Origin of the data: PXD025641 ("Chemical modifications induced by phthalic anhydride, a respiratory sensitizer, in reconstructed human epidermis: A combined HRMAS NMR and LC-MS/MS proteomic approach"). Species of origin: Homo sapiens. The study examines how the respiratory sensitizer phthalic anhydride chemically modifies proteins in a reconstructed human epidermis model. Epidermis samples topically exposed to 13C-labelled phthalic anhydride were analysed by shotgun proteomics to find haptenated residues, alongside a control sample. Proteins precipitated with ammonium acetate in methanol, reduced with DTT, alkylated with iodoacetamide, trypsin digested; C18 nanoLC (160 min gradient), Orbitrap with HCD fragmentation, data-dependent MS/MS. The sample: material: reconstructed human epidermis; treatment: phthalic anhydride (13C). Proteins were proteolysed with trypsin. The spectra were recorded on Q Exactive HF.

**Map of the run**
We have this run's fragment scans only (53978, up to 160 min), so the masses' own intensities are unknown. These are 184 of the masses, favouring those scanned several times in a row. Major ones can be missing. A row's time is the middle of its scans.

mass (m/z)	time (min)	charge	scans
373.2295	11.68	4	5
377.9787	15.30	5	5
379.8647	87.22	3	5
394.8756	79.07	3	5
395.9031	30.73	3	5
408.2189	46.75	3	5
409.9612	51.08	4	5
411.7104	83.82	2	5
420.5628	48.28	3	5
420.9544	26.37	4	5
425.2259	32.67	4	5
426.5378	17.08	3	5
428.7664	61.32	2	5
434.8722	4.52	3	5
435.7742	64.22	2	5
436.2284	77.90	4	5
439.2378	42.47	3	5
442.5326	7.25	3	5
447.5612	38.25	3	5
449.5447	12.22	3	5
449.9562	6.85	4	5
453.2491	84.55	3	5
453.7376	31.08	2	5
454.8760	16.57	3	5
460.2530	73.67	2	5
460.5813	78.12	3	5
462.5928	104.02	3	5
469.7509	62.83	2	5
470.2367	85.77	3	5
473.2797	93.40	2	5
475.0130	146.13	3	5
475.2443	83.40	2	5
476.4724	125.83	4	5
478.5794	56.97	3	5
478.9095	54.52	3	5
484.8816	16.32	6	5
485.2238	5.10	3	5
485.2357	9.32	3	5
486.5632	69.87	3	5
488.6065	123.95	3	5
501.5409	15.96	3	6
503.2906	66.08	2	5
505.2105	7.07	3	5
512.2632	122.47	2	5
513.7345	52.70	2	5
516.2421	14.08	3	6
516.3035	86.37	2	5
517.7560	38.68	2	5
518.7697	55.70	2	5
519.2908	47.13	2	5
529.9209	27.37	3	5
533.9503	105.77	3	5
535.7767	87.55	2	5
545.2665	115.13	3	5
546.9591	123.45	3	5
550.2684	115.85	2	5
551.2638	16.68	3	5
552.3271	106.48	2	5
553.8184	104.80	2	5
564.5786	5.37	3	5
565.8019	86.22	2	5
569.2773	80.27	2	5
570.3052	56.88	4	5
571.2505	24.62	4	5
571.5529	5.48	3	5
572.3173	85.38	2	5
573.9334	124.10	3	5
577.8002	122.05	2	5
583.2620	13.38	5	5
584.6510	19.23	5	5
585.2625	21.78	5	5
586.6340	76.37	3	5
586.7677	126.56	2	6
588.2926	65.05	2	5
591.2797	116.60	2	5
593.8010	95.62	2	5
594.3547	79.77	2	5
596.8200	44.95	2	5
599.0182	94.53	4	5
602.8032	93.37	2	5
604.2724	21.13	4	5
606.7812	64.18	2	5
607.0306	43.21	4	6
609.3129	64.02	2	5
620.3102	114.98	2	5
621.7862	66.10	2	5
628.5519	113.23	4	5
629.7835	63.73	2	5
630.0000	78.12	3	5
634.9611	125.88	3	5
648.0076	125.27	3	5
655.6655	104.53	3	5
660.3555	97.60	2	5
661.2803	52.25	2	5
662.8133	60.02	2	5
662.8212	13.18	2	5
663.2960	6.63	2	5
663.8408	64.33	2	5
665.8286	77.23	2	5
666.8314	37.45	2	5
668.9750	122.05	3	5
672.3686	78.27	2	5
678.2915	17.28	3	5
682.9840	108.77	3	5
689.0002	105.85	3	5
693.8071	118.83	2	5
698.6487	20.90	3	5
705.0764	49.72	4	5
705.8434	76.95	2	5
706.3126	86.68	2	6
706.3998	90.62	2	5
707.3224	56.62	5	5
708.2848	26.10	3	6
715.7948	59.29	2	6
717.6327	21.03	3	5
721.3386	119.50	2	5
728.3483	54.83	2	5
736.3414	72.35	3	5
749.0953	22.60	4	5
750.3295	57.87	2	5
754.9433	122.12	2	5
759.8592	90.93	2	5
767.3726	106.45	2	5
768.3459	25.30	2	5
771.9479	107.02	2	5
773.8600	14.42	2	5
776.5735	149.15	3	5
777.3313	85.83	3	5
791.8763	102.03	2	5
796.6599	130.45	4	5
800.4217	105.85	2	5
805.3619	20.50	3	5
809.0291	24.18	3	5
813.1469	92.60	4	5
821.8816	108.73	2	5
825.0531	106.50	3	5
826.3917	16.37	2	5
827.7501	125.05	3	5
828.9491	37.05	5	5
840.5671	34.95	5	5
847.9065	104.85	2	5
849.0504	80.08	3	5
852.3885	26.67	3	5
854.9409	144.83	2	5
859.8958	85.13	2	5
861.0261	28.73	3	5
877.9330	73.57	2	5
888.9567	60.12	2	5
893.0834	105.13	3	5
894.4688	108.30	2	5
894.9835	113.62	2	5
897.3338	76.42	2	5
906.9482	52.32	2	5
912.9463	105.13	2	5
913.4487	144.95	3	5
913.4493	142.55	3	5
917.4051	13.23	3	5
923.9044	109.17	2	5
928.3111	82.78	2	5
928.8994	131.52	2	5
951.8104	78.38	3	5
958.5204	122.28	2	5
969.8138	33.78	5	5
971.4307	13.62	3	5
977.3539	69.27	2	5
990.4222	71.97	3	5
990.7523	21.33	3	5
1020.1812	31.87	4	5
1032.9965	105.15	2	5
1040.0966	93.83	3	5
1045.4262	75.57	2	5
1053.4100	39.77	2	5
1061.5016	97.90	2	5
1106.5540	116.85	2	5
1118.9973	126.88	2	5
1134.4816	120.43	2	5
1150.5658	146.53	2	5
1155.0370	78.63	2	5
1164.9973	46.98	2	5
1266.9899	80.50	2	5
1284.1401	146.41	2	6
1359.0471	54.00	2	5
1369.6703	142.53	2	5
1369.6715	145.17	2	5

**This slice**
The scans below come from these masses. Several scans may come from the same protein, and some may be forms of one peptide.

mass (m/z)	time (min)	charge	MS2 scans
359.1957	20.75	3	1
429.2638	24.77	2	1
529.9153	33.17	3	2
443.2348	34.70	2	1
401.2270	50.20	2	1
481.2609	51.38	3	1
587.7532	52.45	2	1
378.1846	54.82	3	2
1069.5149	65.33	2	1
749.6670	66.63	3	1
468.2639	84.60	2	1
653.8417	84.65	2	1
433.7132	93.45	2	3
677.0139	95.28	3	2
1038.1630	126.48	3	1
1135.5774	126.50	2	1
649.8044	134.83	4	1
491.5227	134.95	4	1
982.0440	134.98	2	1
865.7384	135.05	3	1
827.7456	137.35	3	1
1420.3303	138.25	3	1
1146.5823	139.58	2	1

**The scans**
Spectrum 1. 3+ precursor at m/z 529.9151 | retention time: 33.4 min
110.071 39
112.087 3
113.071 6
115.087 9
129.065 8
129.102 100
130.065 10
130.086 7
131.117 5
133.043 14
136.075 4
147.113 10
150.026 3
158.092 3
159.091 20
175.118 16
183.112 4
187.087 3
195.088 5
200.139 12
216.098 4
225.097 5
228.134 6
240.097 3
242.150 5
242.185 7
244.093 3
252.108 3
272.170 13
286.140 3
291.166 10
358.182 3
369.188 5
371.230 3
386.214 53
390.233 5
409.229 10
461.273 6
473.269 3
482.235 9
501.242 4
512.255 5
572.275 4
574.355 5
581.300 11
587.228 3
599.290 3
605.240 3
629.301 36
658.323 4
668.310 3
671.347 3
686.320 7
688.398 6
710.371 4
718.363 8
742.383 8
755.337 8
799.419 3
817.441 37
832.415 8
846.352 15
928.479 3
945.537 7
Sequences that fit: {"SRNPGSSC[Carbamidomethyl]IGADPNR": 0.99}
Assigned peaks: 112.087 is immonium R-NH3, 133.043 is immonium C(cam), 158.092 is y1-NH3, 175.118 is y1, 242.150 is int IGA, 244.093 is int GAD, 358.182 is b3, 369.188 is y3-NH3, 386.214 is y3, 501.242 is y4, 512.255 is b5, 572.275 is y5, 599.290 is b6, 629.301 is y6, 658.323 is a7, 668.310 is b7-H2O, 686.320 is b7, 742.383 is y7, 846.352 is b8
Another precursor seems to contribute: IKENLAVGSK (2+, m/z 529.81): 147.113 is y1, 242.185 is b2, 291.166 is y3, 371.230 is b3, 390.233 is y4, 461.273 is y5, 574.355 is y6, 688.398 is y7, 817.441 is y8, 945.537 is y9

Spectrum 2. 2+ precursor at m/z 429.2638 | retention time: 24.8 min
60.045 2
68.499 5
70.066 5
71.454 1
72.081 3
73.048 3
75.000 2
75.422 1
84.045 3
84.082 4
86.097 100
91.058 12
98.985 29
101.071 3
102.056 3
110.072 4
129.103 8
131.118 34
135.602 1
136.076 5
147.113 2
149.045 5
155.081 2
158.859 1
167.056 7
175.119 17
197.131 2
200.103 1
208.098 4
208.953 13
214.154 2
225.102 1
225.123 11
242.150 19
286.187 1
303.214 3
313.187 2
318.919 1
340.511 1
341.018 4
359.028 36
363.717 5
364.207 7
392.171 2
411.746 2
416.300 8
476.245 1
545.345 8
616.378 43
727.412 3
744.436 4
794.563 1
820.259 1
Sequences that fit: {"LQAEIKR": 0.99}
Assigned peaks: 84.045 is immonium E-H2O, 84.082 is immonium K-NH3, 86.097 is immonium L/I, 101.071 is immonium Q, 102.056 is immonium E, 175.119 is y1, 200.103 is int QA, 214.154 is a2, 225.123 is b2-NH3, 242.150 is b2, 286.187 is y2-NH3, 303.214 is y2, 313.187 is b3, 363.717 is y6-H2O++, 364.207 is y6-NH3++, 416.300 is y3, 545.345 is y4, 616.378 is y5, 727.412 is y6-NH3, 744.436 is y6

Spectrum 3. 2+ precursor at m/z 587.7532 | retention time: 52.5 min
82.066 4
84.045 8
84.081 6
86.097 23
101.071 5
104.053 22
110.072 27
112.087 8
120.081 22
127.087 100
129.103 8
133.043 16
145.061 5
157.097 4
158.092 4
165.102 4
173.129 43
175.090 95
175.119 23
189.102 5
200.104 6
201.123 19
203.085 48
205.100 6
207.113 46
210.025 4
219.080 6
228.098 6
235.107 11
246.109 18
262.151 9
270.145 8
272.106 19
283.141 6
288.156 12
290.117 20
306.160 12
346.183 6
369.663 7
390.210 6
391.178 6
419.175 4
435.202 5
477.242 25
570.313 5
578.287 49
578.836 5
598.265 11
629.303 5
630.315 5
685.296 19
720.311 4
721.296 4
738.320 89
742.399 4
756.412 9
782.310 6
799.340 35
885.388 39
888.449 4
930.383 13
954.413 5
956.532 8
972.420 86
Sequences that fit: {"AMSFC[Carbamidomethyl]TSQSR": 0.99}
Assigned peaks: 84.045 is immonium Q-NH3, 101.071 is immonium Q, 104.053 is immonium M, 112.087 is immonium R-NH3, 120.081 is immonium F, 133.043 is immonium C(cam), 158.092 is y1-NH3, 175.090 is a2, 175.119 is y1, 203.085 is b2, 207.113 is int SF-CO, 219.080 is int MS, 235.107 is int SF, 262.151 is y2, 272.106 is b3-H2O, 290.117 is b3, 369.663 is y6++, 390.210 is y3, 419.175 is b4-H2O, 477.242 is y4, 578.287 is y5, 720.311 is y6-H2O, 721.296 is y6-NH3, 738.320 is y6, 885.388 is y7, 954.413 is y8-H2O, 972.420 is y8

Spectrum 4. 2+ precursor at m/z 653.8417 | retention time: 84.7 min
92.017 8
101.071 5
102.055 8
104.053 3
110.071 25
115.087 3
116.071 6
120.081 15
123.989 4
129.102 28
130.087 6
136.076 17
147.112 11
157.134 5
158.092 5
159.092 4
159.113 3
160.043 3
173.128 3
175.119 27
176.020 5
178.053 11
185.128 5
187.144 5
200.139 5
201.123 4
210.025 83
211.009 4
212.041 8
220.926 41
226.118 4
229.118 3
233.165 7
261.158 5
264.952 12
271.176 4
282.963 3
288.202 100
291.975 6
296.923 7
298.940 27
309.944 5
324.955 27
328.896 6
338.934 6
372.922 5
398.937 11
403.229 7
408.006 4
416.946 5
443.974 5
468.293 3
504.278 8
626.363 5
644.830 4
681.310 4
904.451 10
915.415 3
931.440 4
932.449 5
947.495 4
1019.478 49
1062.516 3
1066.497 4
Sequences that fit: {"NLRLEYDDLR": 0.90}
Assigned peaks: 102.055 is immonium E, 136.076 is immonium Y, 158.092 is y1-NH3, 175.119 is y1, 200.139 is a2, 271.176 is y2-NH3, 288.202 is y2, 403.229 is y3, 626.363 is b5, 644.830 is precursor-H2O++, 904.451 is b7, 1019.478 is b8, 1062.516 is y8-NH3

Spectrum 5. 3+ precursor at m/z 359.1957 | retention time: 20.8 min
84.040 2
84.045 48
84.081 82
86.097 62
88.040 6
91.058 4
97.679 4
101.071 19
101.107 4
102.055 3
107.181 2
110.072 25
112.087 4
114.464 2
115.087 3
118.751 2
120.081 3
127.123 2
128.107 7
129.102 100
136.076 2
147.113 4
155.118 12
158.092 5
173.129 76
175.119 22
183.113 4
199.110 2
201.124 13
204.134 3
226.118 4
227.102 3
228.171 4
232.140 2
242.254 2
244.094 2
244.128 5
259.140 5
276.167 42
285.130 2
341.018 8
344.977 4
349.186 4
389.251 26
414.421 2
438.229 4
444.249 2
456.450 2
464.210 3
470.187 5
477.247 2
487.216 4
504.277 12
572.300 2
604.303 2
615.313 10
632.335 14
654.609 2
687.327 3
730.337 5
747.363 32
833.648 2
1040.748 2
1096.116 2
Sequences that fit: {"TVKDQDITR": 0.99}
Assigned peaks: 84.045 is immonium Q-NH3, 84.081 is immonium K-NH3, 86.097 is immonium L/I, 88.040 is immonium D, 101.071 is immonium Q, 101.107 is immonium K, 112.087 is immonium R-NH3, 158.092 is y1-NH3, 173.129 is a2, 175.119 is y1, 183.113 is b2-H2O, 201.124 is b2, 228.171 is int VK, 244.094 is int DQ, 244.128 is y4-NH3++, 259.140 is y2-NH3, 276.167 is y2, 389.251 is y3, 438.229 is y7++, 444.249 is b4, 487.216 is int KDQD, 504.277 is y4, 572.300 is b5, 615.313 is y5-NH3, 632.335 is y5, 687.327 is b6, 730.337 is y6-NH3, 747.363 is y6

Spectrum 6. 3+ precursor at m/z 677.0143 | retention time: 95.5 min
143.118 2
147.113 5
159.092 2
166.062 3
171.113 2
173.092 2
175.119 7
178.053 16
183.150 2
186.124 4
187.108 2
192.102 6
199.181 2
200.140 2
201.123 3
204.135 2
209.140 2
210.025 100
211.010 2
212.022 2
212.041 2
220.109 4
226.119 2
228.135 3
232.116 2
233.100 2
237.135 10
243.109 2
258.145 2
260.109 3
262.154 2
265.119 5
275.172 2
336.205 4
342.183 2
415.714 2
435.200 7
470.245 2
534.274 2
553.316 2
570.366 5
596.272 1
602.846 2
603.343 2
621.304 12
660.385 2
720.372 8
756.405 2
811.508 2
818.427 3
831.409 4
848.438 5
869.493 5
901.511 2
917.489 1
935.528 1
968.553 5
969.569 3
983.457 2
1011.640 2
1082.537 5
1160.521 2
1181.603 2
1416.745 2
Sequences that fit: {"YTYGKPMLGAVQVSVC[Carbamidomethyl]QK": 0.99}
Assigned peaks: 147.113 is y1, 228.135 is int GAV, 258.145 is y2-NH3, 265.119 is b2, 275.172 is y2, 342.183 is int PML, 415.714 is y7-H2O++, 435.200 is y3, 470.245 is int PMLGA, 534.274 is y4, 596.272 is b5-NH3, 621.304 is y5, 720.372 is y6, 831.409 is y7-NH3, 848.438 is y7, 1082.537 is b10, 1181.603 is b11, 1416.745 is y13

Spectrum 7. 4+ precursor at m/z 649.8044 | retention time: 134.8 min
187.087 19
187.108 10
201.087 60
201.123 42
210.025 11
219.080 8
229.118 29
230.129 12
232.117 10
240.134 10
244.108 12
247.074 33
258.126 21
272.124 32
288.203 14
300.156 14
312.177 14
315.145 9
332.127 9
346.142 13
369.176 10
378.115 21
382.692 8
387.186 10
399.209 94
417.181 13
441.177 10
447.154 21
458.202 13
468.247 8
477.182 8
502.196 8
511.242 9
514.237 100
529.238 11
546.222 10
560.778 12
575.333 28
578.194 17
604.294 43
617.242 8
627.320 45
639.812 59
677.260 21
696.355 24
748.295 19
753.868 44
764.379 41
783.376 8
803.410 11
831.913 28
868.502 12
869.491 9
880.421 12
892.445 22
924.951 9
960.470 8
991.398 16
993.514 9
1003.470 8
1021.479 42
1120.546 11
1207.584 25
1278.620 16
Sequences that fit: {"AEMDMVAWGVDLASVEQHIN[Deamidated]SHR": 0.99}
Assigned peaks: 187.108 is int SV, 201.087 is b2, 201.123 is int DL-CO, 219.080 is int MD-CO, 229.118 is int DL, 230.129 is int AW-CO, 244.108 is int WG, 247.074 is int MD, 258.126 is int AW, 272.124 is int GVD, 300.156 is int DLA, 312.177 is y2, 315.145 is int AWG, 332.127 is b3, 346.142 is int DMV, 378.115 is int MDM, 382.692 is y6++, 387.186 is int DLAS, 399.209 is y3, 417.181 is int DMVA, 447.154 is b4, 458.202 is int WGVD, 477.182 is int MDMV, 511.242 is y8++, 514.237 is y4, 560.778 is y9++, 578.194 is b5, 604.294 is y10++, 627.320 is y5, 639.812 is y11++, 677.260 is b6, 696.355 is y12++, 748.295 is b7, 753.868 is y13++, 764.379 is y6, 831.913 is y15++, 892.445 is y7, 924.951 is y16++, 960.470 is y17++, 991.398 is b9, 1003.470 is y8-H2O, 1021.479 is y8, 1120.546 is y9, 1207.584 is y10, 1278.620 is y11

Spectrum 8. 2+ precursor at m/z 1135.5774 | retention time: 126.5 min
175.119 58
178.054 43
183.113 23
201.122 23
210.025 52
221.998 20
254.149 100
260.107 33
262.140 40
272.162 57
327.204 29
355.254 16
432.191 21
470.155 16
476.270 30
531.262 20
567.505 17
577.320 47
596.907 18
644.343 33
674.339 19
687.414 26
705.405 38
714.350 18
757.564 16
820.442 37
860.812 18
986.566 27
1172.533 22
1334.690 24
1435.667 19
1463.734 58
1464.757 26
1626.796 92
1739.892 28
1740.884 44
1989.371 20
Sequences that fit: {"VTAMQLYEC[Carbamidomethyl]QLIDKTTLDK": 0.99}
Assigned peaks: 183.113 is b2-H2O, 201.122 is b2, 254.149 is b3-H2O, 260.107 is int MQ, 262.140 is y2, 272.162 is b3, 432.191 is int TAMQ, 476.270 is y4, 531.262 is b5, 577.320 is y5, 644.343 is b6, 687.414 is y6-H2O, 705.405 is y6, 820.442 is y7, 1334.690 is y11, 1463.734 is y12, 1626.796 is y13, 1739.892 is y14, 1740.884 is y14 isotope

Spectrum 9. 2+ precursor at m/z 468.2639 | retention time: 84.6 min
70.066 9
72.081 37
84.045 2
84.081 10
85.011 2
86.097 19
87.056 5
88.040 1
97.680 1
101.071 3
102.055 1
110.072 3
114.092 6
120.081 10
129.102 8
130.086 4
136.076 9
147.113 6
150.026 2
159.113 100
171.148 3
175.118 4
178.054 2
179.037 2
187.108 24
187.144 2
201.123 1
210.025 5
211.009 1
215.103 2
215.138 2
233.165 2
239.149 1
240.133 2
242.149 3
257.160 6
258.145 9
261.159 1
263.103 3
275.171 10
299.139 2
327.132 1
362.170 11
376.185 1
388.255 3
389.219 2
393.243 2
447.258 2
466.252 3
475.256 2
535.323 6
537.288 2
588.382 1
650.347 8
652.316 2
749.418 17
Sequences that fit: {"SVVDFIQK": 0.99}
Assigned peaks: 72.081 is immonium V, 84.045 is immonium Q-NH3, 84.081 is immonium K-NH3, 86.097 is immonium L/I, 88.040 is immonium D, 101.071 is immonium Q, 120.081 is immonium F, 129.102 is y1-H2O, 130.086 is y1-NH3, 147.113 is y1, 159.113 is a2, 187.108 is b2, 215.103 is int VD, 233.165 is int FI-CO, 242.149 is int IQ, 257.160 is y2-H2O, 258.145 is y2-NH3, 261.159 is int FI, 263.103 is int DF, 275.171 is y2, 362.170 is int VDF, 376.185 is int DFI, 388.255 is y3, 389.219 is int FIQ, 475.256 is int VDFI, 535.323 is y4, 650.347 is y5, 749.418 is y6

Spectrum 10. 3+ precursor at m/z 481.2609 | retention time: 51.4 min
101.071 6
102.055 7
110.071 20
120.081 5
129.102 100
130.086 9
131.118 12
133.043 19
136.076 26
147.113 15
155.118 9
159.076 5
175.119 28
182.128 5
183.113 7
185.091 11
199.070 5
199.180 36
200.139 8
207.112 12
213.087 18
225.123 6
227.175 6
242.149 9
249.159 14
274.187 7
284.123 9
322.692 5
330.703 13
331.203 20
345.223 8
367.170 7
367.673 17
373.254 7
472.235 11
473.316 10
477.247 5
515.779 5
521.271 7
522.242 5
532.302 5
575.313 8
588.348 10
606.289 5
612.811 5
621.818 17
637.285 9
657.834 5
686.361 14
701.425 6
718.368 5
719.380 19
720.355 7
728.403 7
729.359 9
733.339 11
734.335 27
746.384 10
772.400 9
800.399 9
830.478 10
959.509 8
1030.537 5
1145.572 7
Sequences that fit: {"KAPDAEELDKVAR": 0.99}
Assigned peaks: 102.055 is immonium E, 175.119 is y1, 182.128 is b2-H2O, 183.113 is b2-NH3, 200.139 is b2, 345.223 is y3, 473.316 is y4, 515.779 is y9++, 588.348 is y5, 612.811 is y11-H2O++, 621.818 is y11++, 701.425 is y6, 830.478 is y7, 959.509 is y8, 1030.537 is y9, 1145.572 is y10

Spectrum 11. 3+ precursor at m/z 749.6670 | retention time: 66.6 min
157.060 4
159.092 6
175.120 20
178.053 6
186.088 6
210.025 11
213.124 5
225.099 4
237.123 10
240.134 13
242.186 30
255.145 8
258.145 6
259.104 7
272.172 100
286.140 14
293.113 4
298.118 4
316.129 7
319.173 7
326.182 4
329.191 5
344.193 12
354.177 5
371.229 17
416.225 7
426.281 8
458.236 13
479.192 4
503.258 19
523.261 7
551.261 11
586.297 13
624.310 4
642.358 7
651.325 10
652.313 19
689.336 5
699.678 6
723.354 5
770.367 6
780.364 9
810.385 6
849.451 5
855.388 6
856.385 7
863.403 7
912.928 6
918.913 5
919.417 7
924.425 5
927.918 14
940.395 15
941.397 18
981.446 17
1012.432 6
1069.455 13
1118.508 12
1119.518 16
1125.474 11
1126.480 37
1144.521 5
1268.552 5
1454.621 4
Sequences that fit: {"RGVITDQN[Deamidated]SDGYC[Carbamidomethyl]QTGTMSR": 0.70, "RGVITDQ[Deamidated]NSDGYC[Carbamidomethyl]QTGTMSR": 0.10, "RGVITDQNSDGYC[Carbamidomethyl]QTGTMSR with an M+1 precursor": 0.05}
Assigned peaks, assuming the first: 175.120 is y1, 426.281 is b4, 551.261 is y5, 642.358 is b6, 652.313 is y6, 780.364 is y7, 918.913 is b17-H2O++, 919.417 is b17-H2O++ isotope, 927.918 is b17++, 940.395 is y8, 941.397 is y8 isotope, 1144.521 is b11

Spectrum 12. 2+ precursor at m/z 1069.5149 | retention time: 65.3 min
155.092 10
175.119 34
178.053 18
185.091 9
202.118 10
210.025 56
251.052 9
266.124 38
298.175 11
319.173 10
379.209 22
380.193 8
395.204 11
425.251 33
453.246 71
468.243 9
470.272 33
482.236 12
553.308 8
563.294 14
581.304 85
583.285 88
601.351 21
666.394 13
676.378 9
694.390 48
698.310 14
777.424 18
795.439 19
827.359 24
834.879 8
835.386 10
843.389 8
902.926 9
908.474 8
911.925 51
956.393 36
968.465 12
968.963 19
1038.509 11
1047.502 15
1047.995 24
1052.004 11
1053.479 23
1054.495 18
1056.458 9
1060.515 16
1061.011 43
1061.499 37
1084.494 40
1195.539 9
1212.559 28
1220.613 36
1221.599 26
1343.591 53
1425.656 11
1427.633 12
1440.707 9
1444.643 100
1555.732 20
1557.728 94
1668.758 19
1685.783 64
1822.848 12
Sequences that fit: {"TTIHQLTMQKEEDTSGYR": 0.99}
Assigned peaks: 175.119 is y1, 185.091 is b2-H2O, 266.124 is int HQ, 298.175 is b3-H2O, 379.209 is int IHQ, 395.204 is y3, 425.251 is a4, 453.246 is b4, 482.236 is y4, 553.308 is a5, 563.294 is b5-H2O, 581.304 is b5, 583.285 is y5, 666.394 is a6, 676.378 is b6-H2O, 694.390 is b6, 698.310 is y6, 777.424 is b7-H2O, 795.439 is b7, 827.359 is y7, 834.879 is y14-NH3++, 835.386 is y14-NH3++ isotope, 843.389 is y14++, 902.926 is y15-H2O++, 908.474 is b8-H2O, 911.925 is y15++, 956.393 is y8, 968.465 is y16++, 968.963 is y16++ isotope, 1060.515 is precursor-H2O++, 1061.011 is precursor-NH3++, 1084.494 is y9, 1195.539 is y10-NH3, 1212.559 is y10, 1343.591 is y11, 1440.707 is b12, 1444.643 is y12, 1555.732 is b13, 1557.728 is y13, 1668.758 is y14-NH3, 1685.783 is y14, 1822.848 is y15

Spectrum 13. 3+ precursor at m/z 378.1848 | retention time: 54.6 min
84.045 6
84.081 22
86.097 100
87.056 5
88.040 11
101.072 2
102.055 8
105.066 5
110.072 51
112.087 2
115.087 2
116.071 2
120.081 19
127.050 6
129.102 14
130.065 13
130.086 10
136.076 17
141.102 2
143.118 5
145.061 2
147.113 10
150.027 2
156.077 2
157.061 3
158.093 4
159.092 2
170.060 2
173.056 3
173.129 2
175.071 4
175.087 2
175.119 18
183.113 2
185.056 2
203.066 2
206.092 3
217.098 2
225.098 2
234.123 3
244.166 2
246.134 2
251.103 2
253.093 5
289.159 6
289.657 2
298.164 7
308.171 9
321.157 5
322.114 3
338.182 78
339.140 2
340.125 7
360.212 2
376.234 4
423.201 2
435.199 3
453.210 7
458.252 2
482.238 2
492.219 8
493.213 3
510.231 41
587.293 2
Sequences that fit: {"GIHN[Deamidated]SIGDYR": 0.98}
Assigned peaks: 86.097 is immonium L/I, 88.040 is immonium D, 110.072 is immonium H, 112.087 is immonium R-NH3, 136.076 is immonium Y, 143.118 is a2, 145.061 is int GD-CO, 158.093 is y1-NH3, 173.056 is int GD, 175.071 is int N[Deamidated]S-CO, 175.119 is y1, 185.056 is int N[Deamidated]S-H2O, 203.066 is int N[Deamidated]S, 225.098 is int HN[Deamidated]-CO, 253.093 is int HN[Deamidated], 308.171 is b3, 321.157 is y2-NH3, 322.114 is int HN[Deamidated]S-H2O, 338.182 is y2, 340.125 is int HN[Deamidated]S, 423.201 is b4, 435.199 is y3-H2O, 453.210 is y3, 482.238 is a5, 492.219 is b5-H2O, 510.231 is b5

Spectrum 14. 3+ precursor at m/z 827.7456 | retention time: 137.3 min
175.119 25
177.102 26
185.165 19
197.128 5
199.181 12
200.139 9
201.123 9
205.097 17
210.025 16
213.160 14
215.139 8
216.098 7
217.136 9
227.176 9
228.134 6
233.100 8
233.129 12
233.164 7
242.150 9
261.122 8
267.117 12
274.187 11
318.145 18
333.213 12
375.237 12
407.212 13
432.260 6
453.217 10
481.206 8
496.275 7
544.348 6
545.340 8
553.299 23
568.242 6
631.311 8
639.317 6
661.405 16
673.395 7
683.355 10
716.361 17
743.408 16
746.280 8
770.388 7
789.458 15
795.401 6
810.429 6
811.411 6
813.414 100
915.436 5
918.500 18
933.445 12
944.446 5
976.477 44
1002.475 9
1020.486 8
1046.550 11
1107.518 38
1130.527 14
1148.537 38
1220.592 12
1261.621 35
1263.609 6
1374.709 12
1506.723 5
Sequences that fit: {"GFIDLHSYSQLLMYPYGYSVK": 0.99}
Assigned peaks: 177.102 is a2, 199.181 is int LL-CO, 205.097 is b2, 216.098 is int SQ, 227.176 is int LL, 233.129 is int YP-CO, 242.150 is int QL, 261.122 is int YP, 318.145 is int PYG, 333.213 is y3, 407.212 is y7++, 481.206 is int YPYG, 496.275 is y4, 553.299 is y5, 568.242 is int PYGYS, 631.311 is b11++, 683.355 is b6, 716.361 is y6, 770.388 is b7, 795.401 is y7-H2O, 813.414 is y7, 915.436 is b8-H2O, 933.445 is b8, 976.477 is y8, 1002.475 is b9-H2O, 1020.486 is b9, 1107.518 is y9, 1130.527 is b10-H2O, 1148.537 is b10, 1220.592 is y10, 1261.621 is b11, 1374.709 is b12

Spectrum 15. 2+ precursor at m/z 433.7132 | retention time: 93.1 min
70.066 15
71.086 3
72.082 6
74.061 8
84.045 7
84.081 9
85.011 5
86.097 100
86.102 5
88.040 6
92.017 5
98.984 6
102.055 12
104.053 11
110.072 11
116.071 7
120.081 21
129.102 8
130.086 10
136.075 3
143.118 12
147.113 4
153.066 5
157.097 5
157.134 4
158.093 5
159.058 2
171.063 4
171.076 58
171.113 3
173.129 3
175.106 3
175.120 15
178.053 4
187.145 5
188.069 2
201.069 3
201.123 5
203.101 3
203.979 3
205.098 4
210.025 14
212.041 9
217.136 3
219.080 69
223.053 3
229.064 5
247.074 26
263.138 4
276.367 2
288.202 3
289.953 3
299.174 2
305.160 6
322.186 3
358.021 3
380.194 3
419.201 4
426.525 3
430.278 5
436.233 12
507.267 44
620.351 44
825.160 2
Sequences that fit: {"DMLANFR": 0.99}
Assigned peaks: 86.097 is immonium L/I, 88.040 is a1, 104.053 is immonium M, 120.081 is immonium F, 158.093 is y1-NH3, 175.120 is y1, 219.080 is a2, 229.064 is b2-H2O, 247.074 is b2, 299.174 is int LAN, 305.160 is y2-NH3, 322.186 is y2, 419.201 is y3-NH3, 436.233 is y3, 507.267 is y4, 620.351 is y5

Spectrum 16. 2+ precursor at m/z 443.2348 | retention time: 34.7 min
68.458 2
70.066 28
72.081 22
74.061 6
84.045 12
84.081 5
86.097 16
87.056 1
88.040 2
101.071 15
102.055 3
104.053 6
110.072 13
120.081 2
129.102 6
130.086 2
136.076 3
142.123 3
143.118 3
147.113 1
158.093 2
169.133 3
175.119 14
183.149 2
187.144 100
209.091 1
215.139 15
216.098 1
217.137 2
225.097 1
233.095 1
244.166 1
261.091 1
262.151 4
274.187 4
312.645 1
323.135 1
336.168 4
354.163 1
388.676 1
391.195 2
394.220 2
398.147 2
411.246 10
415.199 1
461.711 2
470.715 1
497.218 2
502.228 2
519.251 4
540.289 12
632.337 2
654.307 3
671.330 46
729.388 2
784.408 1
Sequences that fit: {"TIMEHVR": 0.99}
Assigned peaks: 72.081 is immonium V, 74.061 is a1, 84.045 is immonium E-H2O, 86.097 is immonium L/I, 102.055 is immonium E, 104.053 is immonium M, 110.072 is immonium H, 158.093 is y1-NH3, 175.119 is y1, 187.144 is a2, 215.139 is b2, 233.095 is int ME-CO, 261.091 is int ME, 274.187 is y2, 336.168 is y5++, 394.220 is y3-NH3, 398.147 is int MEH, 411.246 is y3, 497.218 is int MEHV, 540.289 is y4, 654.307 is y5-NH3, 671.330 is y5, 784.408 is y6

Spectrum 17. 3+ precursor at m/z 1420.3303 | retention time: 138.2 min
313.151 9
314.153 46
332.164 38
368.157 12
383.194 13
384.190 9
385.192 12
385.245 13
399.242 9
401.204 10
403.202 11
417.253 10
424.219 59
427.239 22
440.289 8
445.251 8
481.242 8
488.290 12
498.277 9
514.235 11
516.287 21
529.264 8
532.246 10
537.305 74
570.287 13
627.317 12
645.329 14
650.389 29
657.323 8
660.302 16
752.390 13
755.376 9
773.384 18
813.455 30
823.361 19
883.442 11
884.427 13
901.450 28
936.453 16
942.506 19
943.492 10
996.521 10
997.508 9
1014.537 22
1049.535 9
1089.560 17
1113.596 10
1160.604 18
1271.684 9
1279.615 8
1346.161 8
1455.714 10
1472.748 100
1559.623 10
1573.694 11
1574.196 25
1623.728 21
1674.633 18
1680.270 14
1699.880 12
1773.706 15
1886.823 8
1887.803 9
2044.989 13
Sequences that fit: {"MLSLAEQQLVDC[Carbamidomethyl]AQDFNNHGC[Carbamidomethyl]QGGLPSQAFEYILYNK": 0.99}
Assigned peaks: 313.151 is int PSQ, 314.153 is b3-H2O, 332.164 is b3, 384.190 is int PSQA, 385.245 is int LSLA, 401.204 is int SLAE, 417.253 is a4, 424.219 is y3, 427.239 is b4-H2O, 445.251 is b4, 488.290 is a5, 498.277 is b5-H2O, 516.287 is b5, 537.305 is y4, 627.317 is b6-H2O, 645.329 is b6, 650.389 is y5, 660.302 is int PSQAFE, 755.376 is b7-H2O, 773.384 is b7, 813.455 is y6, 883.442 is b8-H2O, 884.427 is b8-NH3, 901.450 is b8, 942.506 is y7, 996.521 is b9-H2O, 997.508 is b9-NH3, 1014.537 is b9, 1089.560 is y8, 1113.596 is b10, 1160.604 is y9, 1455.714 is y12-NH3, 1472.748 is y12, 1573.694 is y27++, 1574.196 is y27++ isotope, 1699.880 is y15, 2044.989 is y18

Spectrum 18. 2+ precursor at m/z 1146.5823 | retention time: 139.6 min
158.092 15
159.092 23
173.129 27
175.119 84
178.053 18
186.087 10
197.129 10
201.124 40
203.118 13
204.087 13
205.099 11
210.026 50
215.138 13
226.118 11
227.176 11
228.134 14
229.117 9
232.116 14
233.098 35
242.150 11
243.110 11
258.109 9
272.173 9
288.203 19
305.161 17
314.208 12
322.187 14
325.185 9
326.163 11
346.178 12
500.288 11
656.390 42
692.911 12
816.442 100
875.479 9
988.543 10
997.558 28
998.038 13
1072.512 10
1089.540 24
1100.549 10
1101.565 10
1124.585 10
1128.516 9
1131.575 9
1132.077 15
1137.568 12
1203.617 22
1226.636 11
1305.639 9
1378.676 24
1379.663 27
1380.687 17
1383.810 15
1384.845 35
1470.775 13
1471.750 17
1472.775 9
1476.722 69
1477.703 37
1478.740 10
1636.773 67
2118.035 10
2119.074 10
Sequences that fit: {"SIIWRPSFSEGTDLFSFFR": 0.90}
Assigned peaks: 158.092 is y1-NH3, 159.092 is immonium W, 173.129 is a2, 175.119 is y1, 201.124 is b2, 227.176 is int II, 229.117 is int DL, 305.161 is y2-NH3, 314.208 is b3, 322.187 is y2, 500.288 is b4, 656.390 is b5, 816.442 is y6, 1072.512 is y9-NH3, 1089.540 is y9, 1137.568 is precursor-H2O++, 1203.617 is b10, 1476.722 is b13, 1636.773 is y14, 2118.035 is b18

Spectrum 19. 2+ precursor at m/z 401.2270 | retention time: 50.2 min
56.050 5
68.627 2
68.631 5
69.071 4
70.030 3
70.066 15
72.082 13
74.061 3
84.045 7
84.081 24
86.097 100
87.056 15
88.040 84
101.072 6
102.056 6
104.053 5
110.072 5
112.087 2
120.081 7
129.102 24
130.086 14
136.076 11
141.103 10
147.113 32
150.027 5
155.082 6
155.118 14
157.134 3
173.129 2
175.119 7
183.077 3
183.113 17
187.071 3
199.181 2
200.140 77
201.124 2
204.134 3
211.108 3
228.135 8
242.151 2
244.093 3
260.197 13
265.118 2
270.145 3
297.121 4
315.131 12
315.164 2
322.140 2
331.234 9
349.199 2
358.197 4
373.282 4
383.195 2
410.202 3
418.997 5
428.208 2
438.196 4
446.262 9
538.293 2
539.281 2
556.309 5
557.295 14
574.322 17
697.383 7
Sequences that fit: {"NIQDALK": 0.98}
Assigned peaks: 84.045 is immonium Q-NH3, 84.081 is immonium K-NH3, 86.097 is immonium L/I, 87.056 is a1, 88.040 is immonium D, 101.072 is immonium Q, 129.102 is y1-H2O, 130.086 is y1-NH3, 147.113 is y1, 187.071 is int DA, 200.140 is a2, 211.108 is b2-NH3, 228.135 is b2, 242.151 is int IQ, 244.093 is int QD, 260.197 is y2, 315.131 is int QDA, 331.234 is y3, 446.262 is y4, 556.309 is y5-H2O, 557.295 is y5-NH3, 574.322 is y5

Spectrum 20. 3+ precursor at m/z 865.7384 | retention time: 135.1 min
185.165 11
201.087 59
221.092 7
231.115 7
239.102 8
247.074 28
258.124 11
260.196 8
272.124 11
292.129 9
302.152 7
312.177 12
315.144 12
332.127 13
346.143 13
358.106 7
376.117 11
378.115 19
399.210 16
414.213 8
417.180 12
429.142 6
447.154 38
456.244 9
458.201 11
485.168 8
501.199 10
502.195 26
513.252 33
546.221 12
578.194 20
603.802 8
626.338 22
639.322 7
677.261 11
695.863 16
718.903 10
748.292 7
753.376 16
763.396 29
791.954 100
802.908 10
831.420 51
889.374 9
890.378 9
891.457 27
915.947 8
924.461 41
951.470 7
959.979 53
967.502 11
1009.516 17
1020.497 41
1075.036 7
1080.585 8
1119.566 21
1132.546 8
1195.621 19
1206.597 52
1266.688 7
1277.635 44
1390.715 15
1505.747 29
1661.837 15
Against scan 7, the neutral mass is about 1.00 Da lighter. The peaks in common include that scan's b2, b3, b4, b5, b6, y2 and y3. Moved by the same mass: scan 7's y4 to 513.252, y5 to 626.338, y6 to 763.396, y7 to 891.457, y8 to 1020.497.
Sequences that fit: {"AEMDMVAWGVDLASVEQHINSHR": 0.99}
Assigned peaks: 201.087 is b2, 231.115 is int MV, 247.074 is int MD, 258.124 is int AW, 272.124 is int GVD, 302.152 is int MVA, 312.177 is y2, 315.144 is int AWG, 332.127 is b3, 346.143 is int DMV, 358.106 is int EMD-H2O, 376.117 is int EMD, 378.115 is int MDM, 399.210 is y3, 414.213 is int VAWG, 417.180 is int DMVA, 429.142 is b4-H2O, 447.154 is b4, 458.201 is int WGVD, 513.252 is y4, 578.194 is b5, 603.802 is y10++, 626.338 is y5, 639.322 is y11++, 677.261 is b6, 695.863 is y12++, 753.376 is y13++, 763.396 is y6, 802.908 is y14++, 831.420 is y15++, 891.457 is y7, 915.947 is y16-NH3++, 924.461 is y16++, 951.470 is y17-NH3++, 959.979 is y17++, 1009.516 is y18++, 1020.497 is y8, 1075.036 is y19++, 1119.566 is y9, 1132.546 is y20++, 1206.597 is y10, 1277.635 is y11, 1390.715 is y12, 1505.747 is y13, 1661.837 is y15

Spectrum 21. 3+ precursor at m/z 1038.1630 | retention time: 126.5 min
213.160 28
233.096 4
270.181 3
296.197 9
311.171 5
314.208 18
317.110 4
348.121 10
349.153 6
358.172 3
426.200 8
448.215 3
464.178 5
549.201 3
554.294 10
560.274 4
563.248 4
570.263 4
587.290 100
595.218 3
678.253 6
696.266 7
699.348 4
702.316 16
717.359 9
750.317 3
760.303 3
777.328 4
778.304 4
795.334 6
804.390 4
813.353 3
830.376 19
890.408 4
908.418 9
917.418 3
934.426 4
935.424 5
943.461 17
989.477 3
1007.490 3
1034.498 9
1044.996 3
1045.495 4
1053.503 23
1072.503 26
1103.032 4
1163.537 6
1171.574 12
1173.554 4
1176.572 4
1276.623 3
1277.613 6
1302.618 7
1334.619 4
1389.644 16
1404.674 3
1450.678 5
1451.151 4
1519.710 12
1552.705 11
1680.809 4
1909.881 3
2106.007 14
Sequences that fit: {"IVTMDSNFVPVNDKYSMVELQDPNSNR": 0.99}
Assigned peaks: 213.160 is b2, 233.096 is int TM, 296.197 is b3-H2O, 311.171 is int PVN, 314.208 is b3, 317.110 is int DSN, 348.121 is int TMD, 349.153 is int SNF, 358.172 is int NDK, 426.200 is int PVND, 464.178 is int DSNF, 554.294 is int PVNDK, 560.274 is b5, 570.263 is y5-NH3, 587.290 is y5, 702.316 is y6, 717.359 is int PVNDKY, 813.353 is y7-NH3, 830.376 is y7, 890.408 is b8-H2O, 908.418 is b8, 943.461 is y8, 989.477 is b9-H2O, 1007.490 is b9, 1044.996 is y18-NH3++, 1045.495 is y18-NH3++ isotope, 1053.503 is y18++, 1072.503 is y9, 1103.032 is y19++, 1171.574 is y10, 1176.572 is y20++, 1302.618 is y11, 1334.619 is y23++, 1389.644 is y12, 1450.678 is y25++, 1552.705 is y13, 1680.809 is y14, 1909.881 is y16, 2106.007 is y18

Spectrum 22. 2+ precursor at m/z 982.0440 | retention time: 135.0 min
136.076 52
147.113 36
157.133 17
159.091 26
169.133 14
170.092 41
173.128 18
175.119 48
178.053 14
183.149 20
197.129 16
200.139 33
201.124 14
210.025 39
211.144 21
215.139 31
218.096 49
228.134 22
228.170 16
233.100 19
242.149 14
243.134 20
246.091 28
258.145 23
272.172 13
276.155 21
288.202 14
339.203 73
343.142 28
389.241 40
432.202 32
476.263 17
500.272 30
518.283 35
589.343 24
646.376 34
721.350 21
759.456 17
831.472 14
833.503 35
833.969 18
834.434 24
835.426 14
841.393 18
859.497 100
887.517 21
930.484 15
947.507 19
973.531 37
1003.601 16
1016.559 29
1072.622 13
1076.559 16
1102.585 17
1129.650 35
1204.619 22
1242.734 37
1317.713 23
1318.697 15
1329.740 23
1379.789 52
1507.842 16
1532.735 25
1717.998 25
Sequences that fit: {"NMPLQHLLEQIKELEK": 0.90}
Assigned peaks: 147.113 is y1, 183.149 is int PL-CO, 211.144 is int PL, 215.139 is int LE-CO, 218.096 is a2, 242.149 is int LQ, 243.134 is int LE, 246.091 is b2, 258.145 is y2-H2O, 276.155 is y2, 339.203 is int PLQ, 343.142 is b3, 389.241 is y3, 476.263 is int PLQH, 500.272 is y4-H2O, 518.283 is y4, 589.343 is int PLQHL, 646.376 is y5, 721.350 is b6, 759.456 is y6, 834.434 is b7, 859.497 is y14++, 887.517 is y7, 930.484 is b8-NH3, 947.507 is b8, 973.531 is precursor-NH3++, 1016.559 is y8, 1076.559 is b9, 1129.650 is y9, 1204.619 is b10, 1242.734 is y10, 1317.713 is b11, 1379.789 is y11, 1507.842 is y12, 1717.998 is y14

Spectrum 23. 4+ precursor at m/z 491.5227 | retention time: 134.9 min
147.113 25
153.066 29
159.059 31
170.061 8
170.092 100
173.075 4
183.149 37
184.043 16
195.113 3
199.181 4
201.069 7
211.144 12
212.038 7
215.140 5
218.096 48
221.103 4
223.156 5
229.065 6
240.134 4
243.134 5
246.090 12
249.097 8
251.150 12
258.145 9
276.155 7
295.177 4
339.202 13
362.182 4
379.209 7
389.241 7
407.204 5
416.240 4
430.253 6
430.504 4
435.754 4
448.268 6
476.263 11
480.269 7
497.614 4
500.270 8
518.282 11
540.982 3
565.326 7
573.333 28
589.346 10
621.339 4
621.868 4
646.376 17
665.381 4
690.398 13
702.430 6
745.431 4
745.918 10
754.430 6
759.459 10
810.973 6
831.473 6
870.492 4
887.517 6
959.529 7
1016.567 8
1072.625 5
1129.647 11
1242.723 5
The same neutral mass as scan 22, in a different charge state and at about the same time. Recurring here: scan 22's y3, y4, y5, y6, y7, y8, y9 and y10.
Sequences that fit: {"NMPLQHLLEQIKELEK": 0.99}
Assigned peaks: 147.113 is y1, 218.096 is a2, 229.065 is b2-NH3, 246.090 is b2, 258.145 is y2-H2O, 276.155 is y2, 339.202 is int PLQ, 379.209 is int LQH, 389.241 is y3, 430.253 is y14++++, 430.504 is y14++++ isotope, 435.754 is y7-NH3++, 476.263 is int PLQH, 500.270 is y4-H2O, 518.282 is y4, 540.982 is y13+++, 565.326 is y9++, 573.333 is y14+++, 589.346 is int PLQHL, 621.868 is y10++, 646.376 is y5, 690.398 is y11++, 702.430 is int PLQHLL, 745.918 is y12-NH3++, 754.430 is y12++, 759.459 is y6, 810.973 is y13++, 870.492 is y7-NH3, 887.517 is y7, 1016.567 is y8, 1129.647 is y9, 1242.723 is y10

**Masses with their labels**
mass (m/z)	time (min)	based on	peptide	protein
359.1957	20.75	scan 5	TVKDQDITR	DSP
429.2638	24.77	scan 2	LQAEIKR	DSP
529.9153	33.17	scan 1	SRNPGSSC[Carbamidomethyl]IGADPNR	CPA4
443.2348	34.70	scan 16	TIMEHVR	CPA4
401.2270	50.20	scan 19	NIQDALK	A2ML1
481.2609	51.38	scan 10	KAPDAEELDKVAR	CPA4
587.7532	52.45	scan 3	AMSFC[Carbamidomethyl]TSQSR	A2ML1
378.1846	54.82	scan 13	GIHN[Deamidated]SIGDYR	DSP
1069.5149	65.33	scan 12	TTIHQLTMQKEEDTSGYR	DSP
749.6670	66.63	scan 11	RGVITDQN[Deamidated]SDGYC[Carbamidomethyl]QTGTMSR (modification uncertain)	DSP
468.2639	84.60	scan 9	SVVDFIQK	CPA4
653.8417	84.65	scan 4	NLRLEYDDLR	DSP
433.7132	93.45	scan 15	DMLANFR	DSP
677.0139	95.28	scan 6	YTYGKPMLGAVQVSVC[Carbamidomethyl]QK	A2ML1
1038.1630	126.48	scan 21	IVTMDSNFVPVNDKYSMVELQDPNSNR	A2ML1
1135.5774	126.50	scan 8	VTAMQLYEC[Carbamidomethyl]QLIDKTTLDK	DSP
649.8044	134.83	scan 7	AEMDMVAWGVDLASVEQHIN[Deamidated]SHR	DSP
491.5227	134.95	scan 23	NMPLQHLLEQIKELEK	DSP
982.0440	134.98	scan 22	NMPLQHLLEQIKELEK	DSP
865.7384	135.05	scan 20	AEMDMVAWGVDLASVEQHINSHR	DSP
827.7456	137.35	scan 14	GFIDLHSYSQLLMYPYGYSVK	CPA4
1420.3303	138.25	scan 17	MLSLAEQQLVDC[Carbamidomethyl]AQDFNNHGC[Carbamidomethyl]QGGLPSQAFEYILYNK	CTSH
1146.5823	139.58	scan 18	SIIWRPSFSEGTDLFSFFR	A2ML1

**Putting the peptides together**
- Scans 1, 9, 10, 14 and 16: 5 peptides of Carboxypeptidase A4 (CPA4, Q9UI42). These scans cover residues 243-257, 290-297, 303-336 and 411-417 of its 421 residues.
- Scans 2, 4, 5, 7, 8, 11, 12, 13, 15, 20, 22 and 23: 10 peptides of Desmoplakin (DSP, P15924). These scans cover residues 45-64, 200-232, 408-423, 728-734, 1375-1392, 1550-1558, 1726-1735, 1902-1908 and 1975-1993 of its 2871 residues.
- Scans 3, 6, 18, 19 and 21: 5 peptides of Alpha-2-macroglobulin-like protein 1 (A2ML1, A8K2U0). These scans cover residues 141-167, 244-261, 658-676, 765-774 and 1058-1064 of its 1454 residues.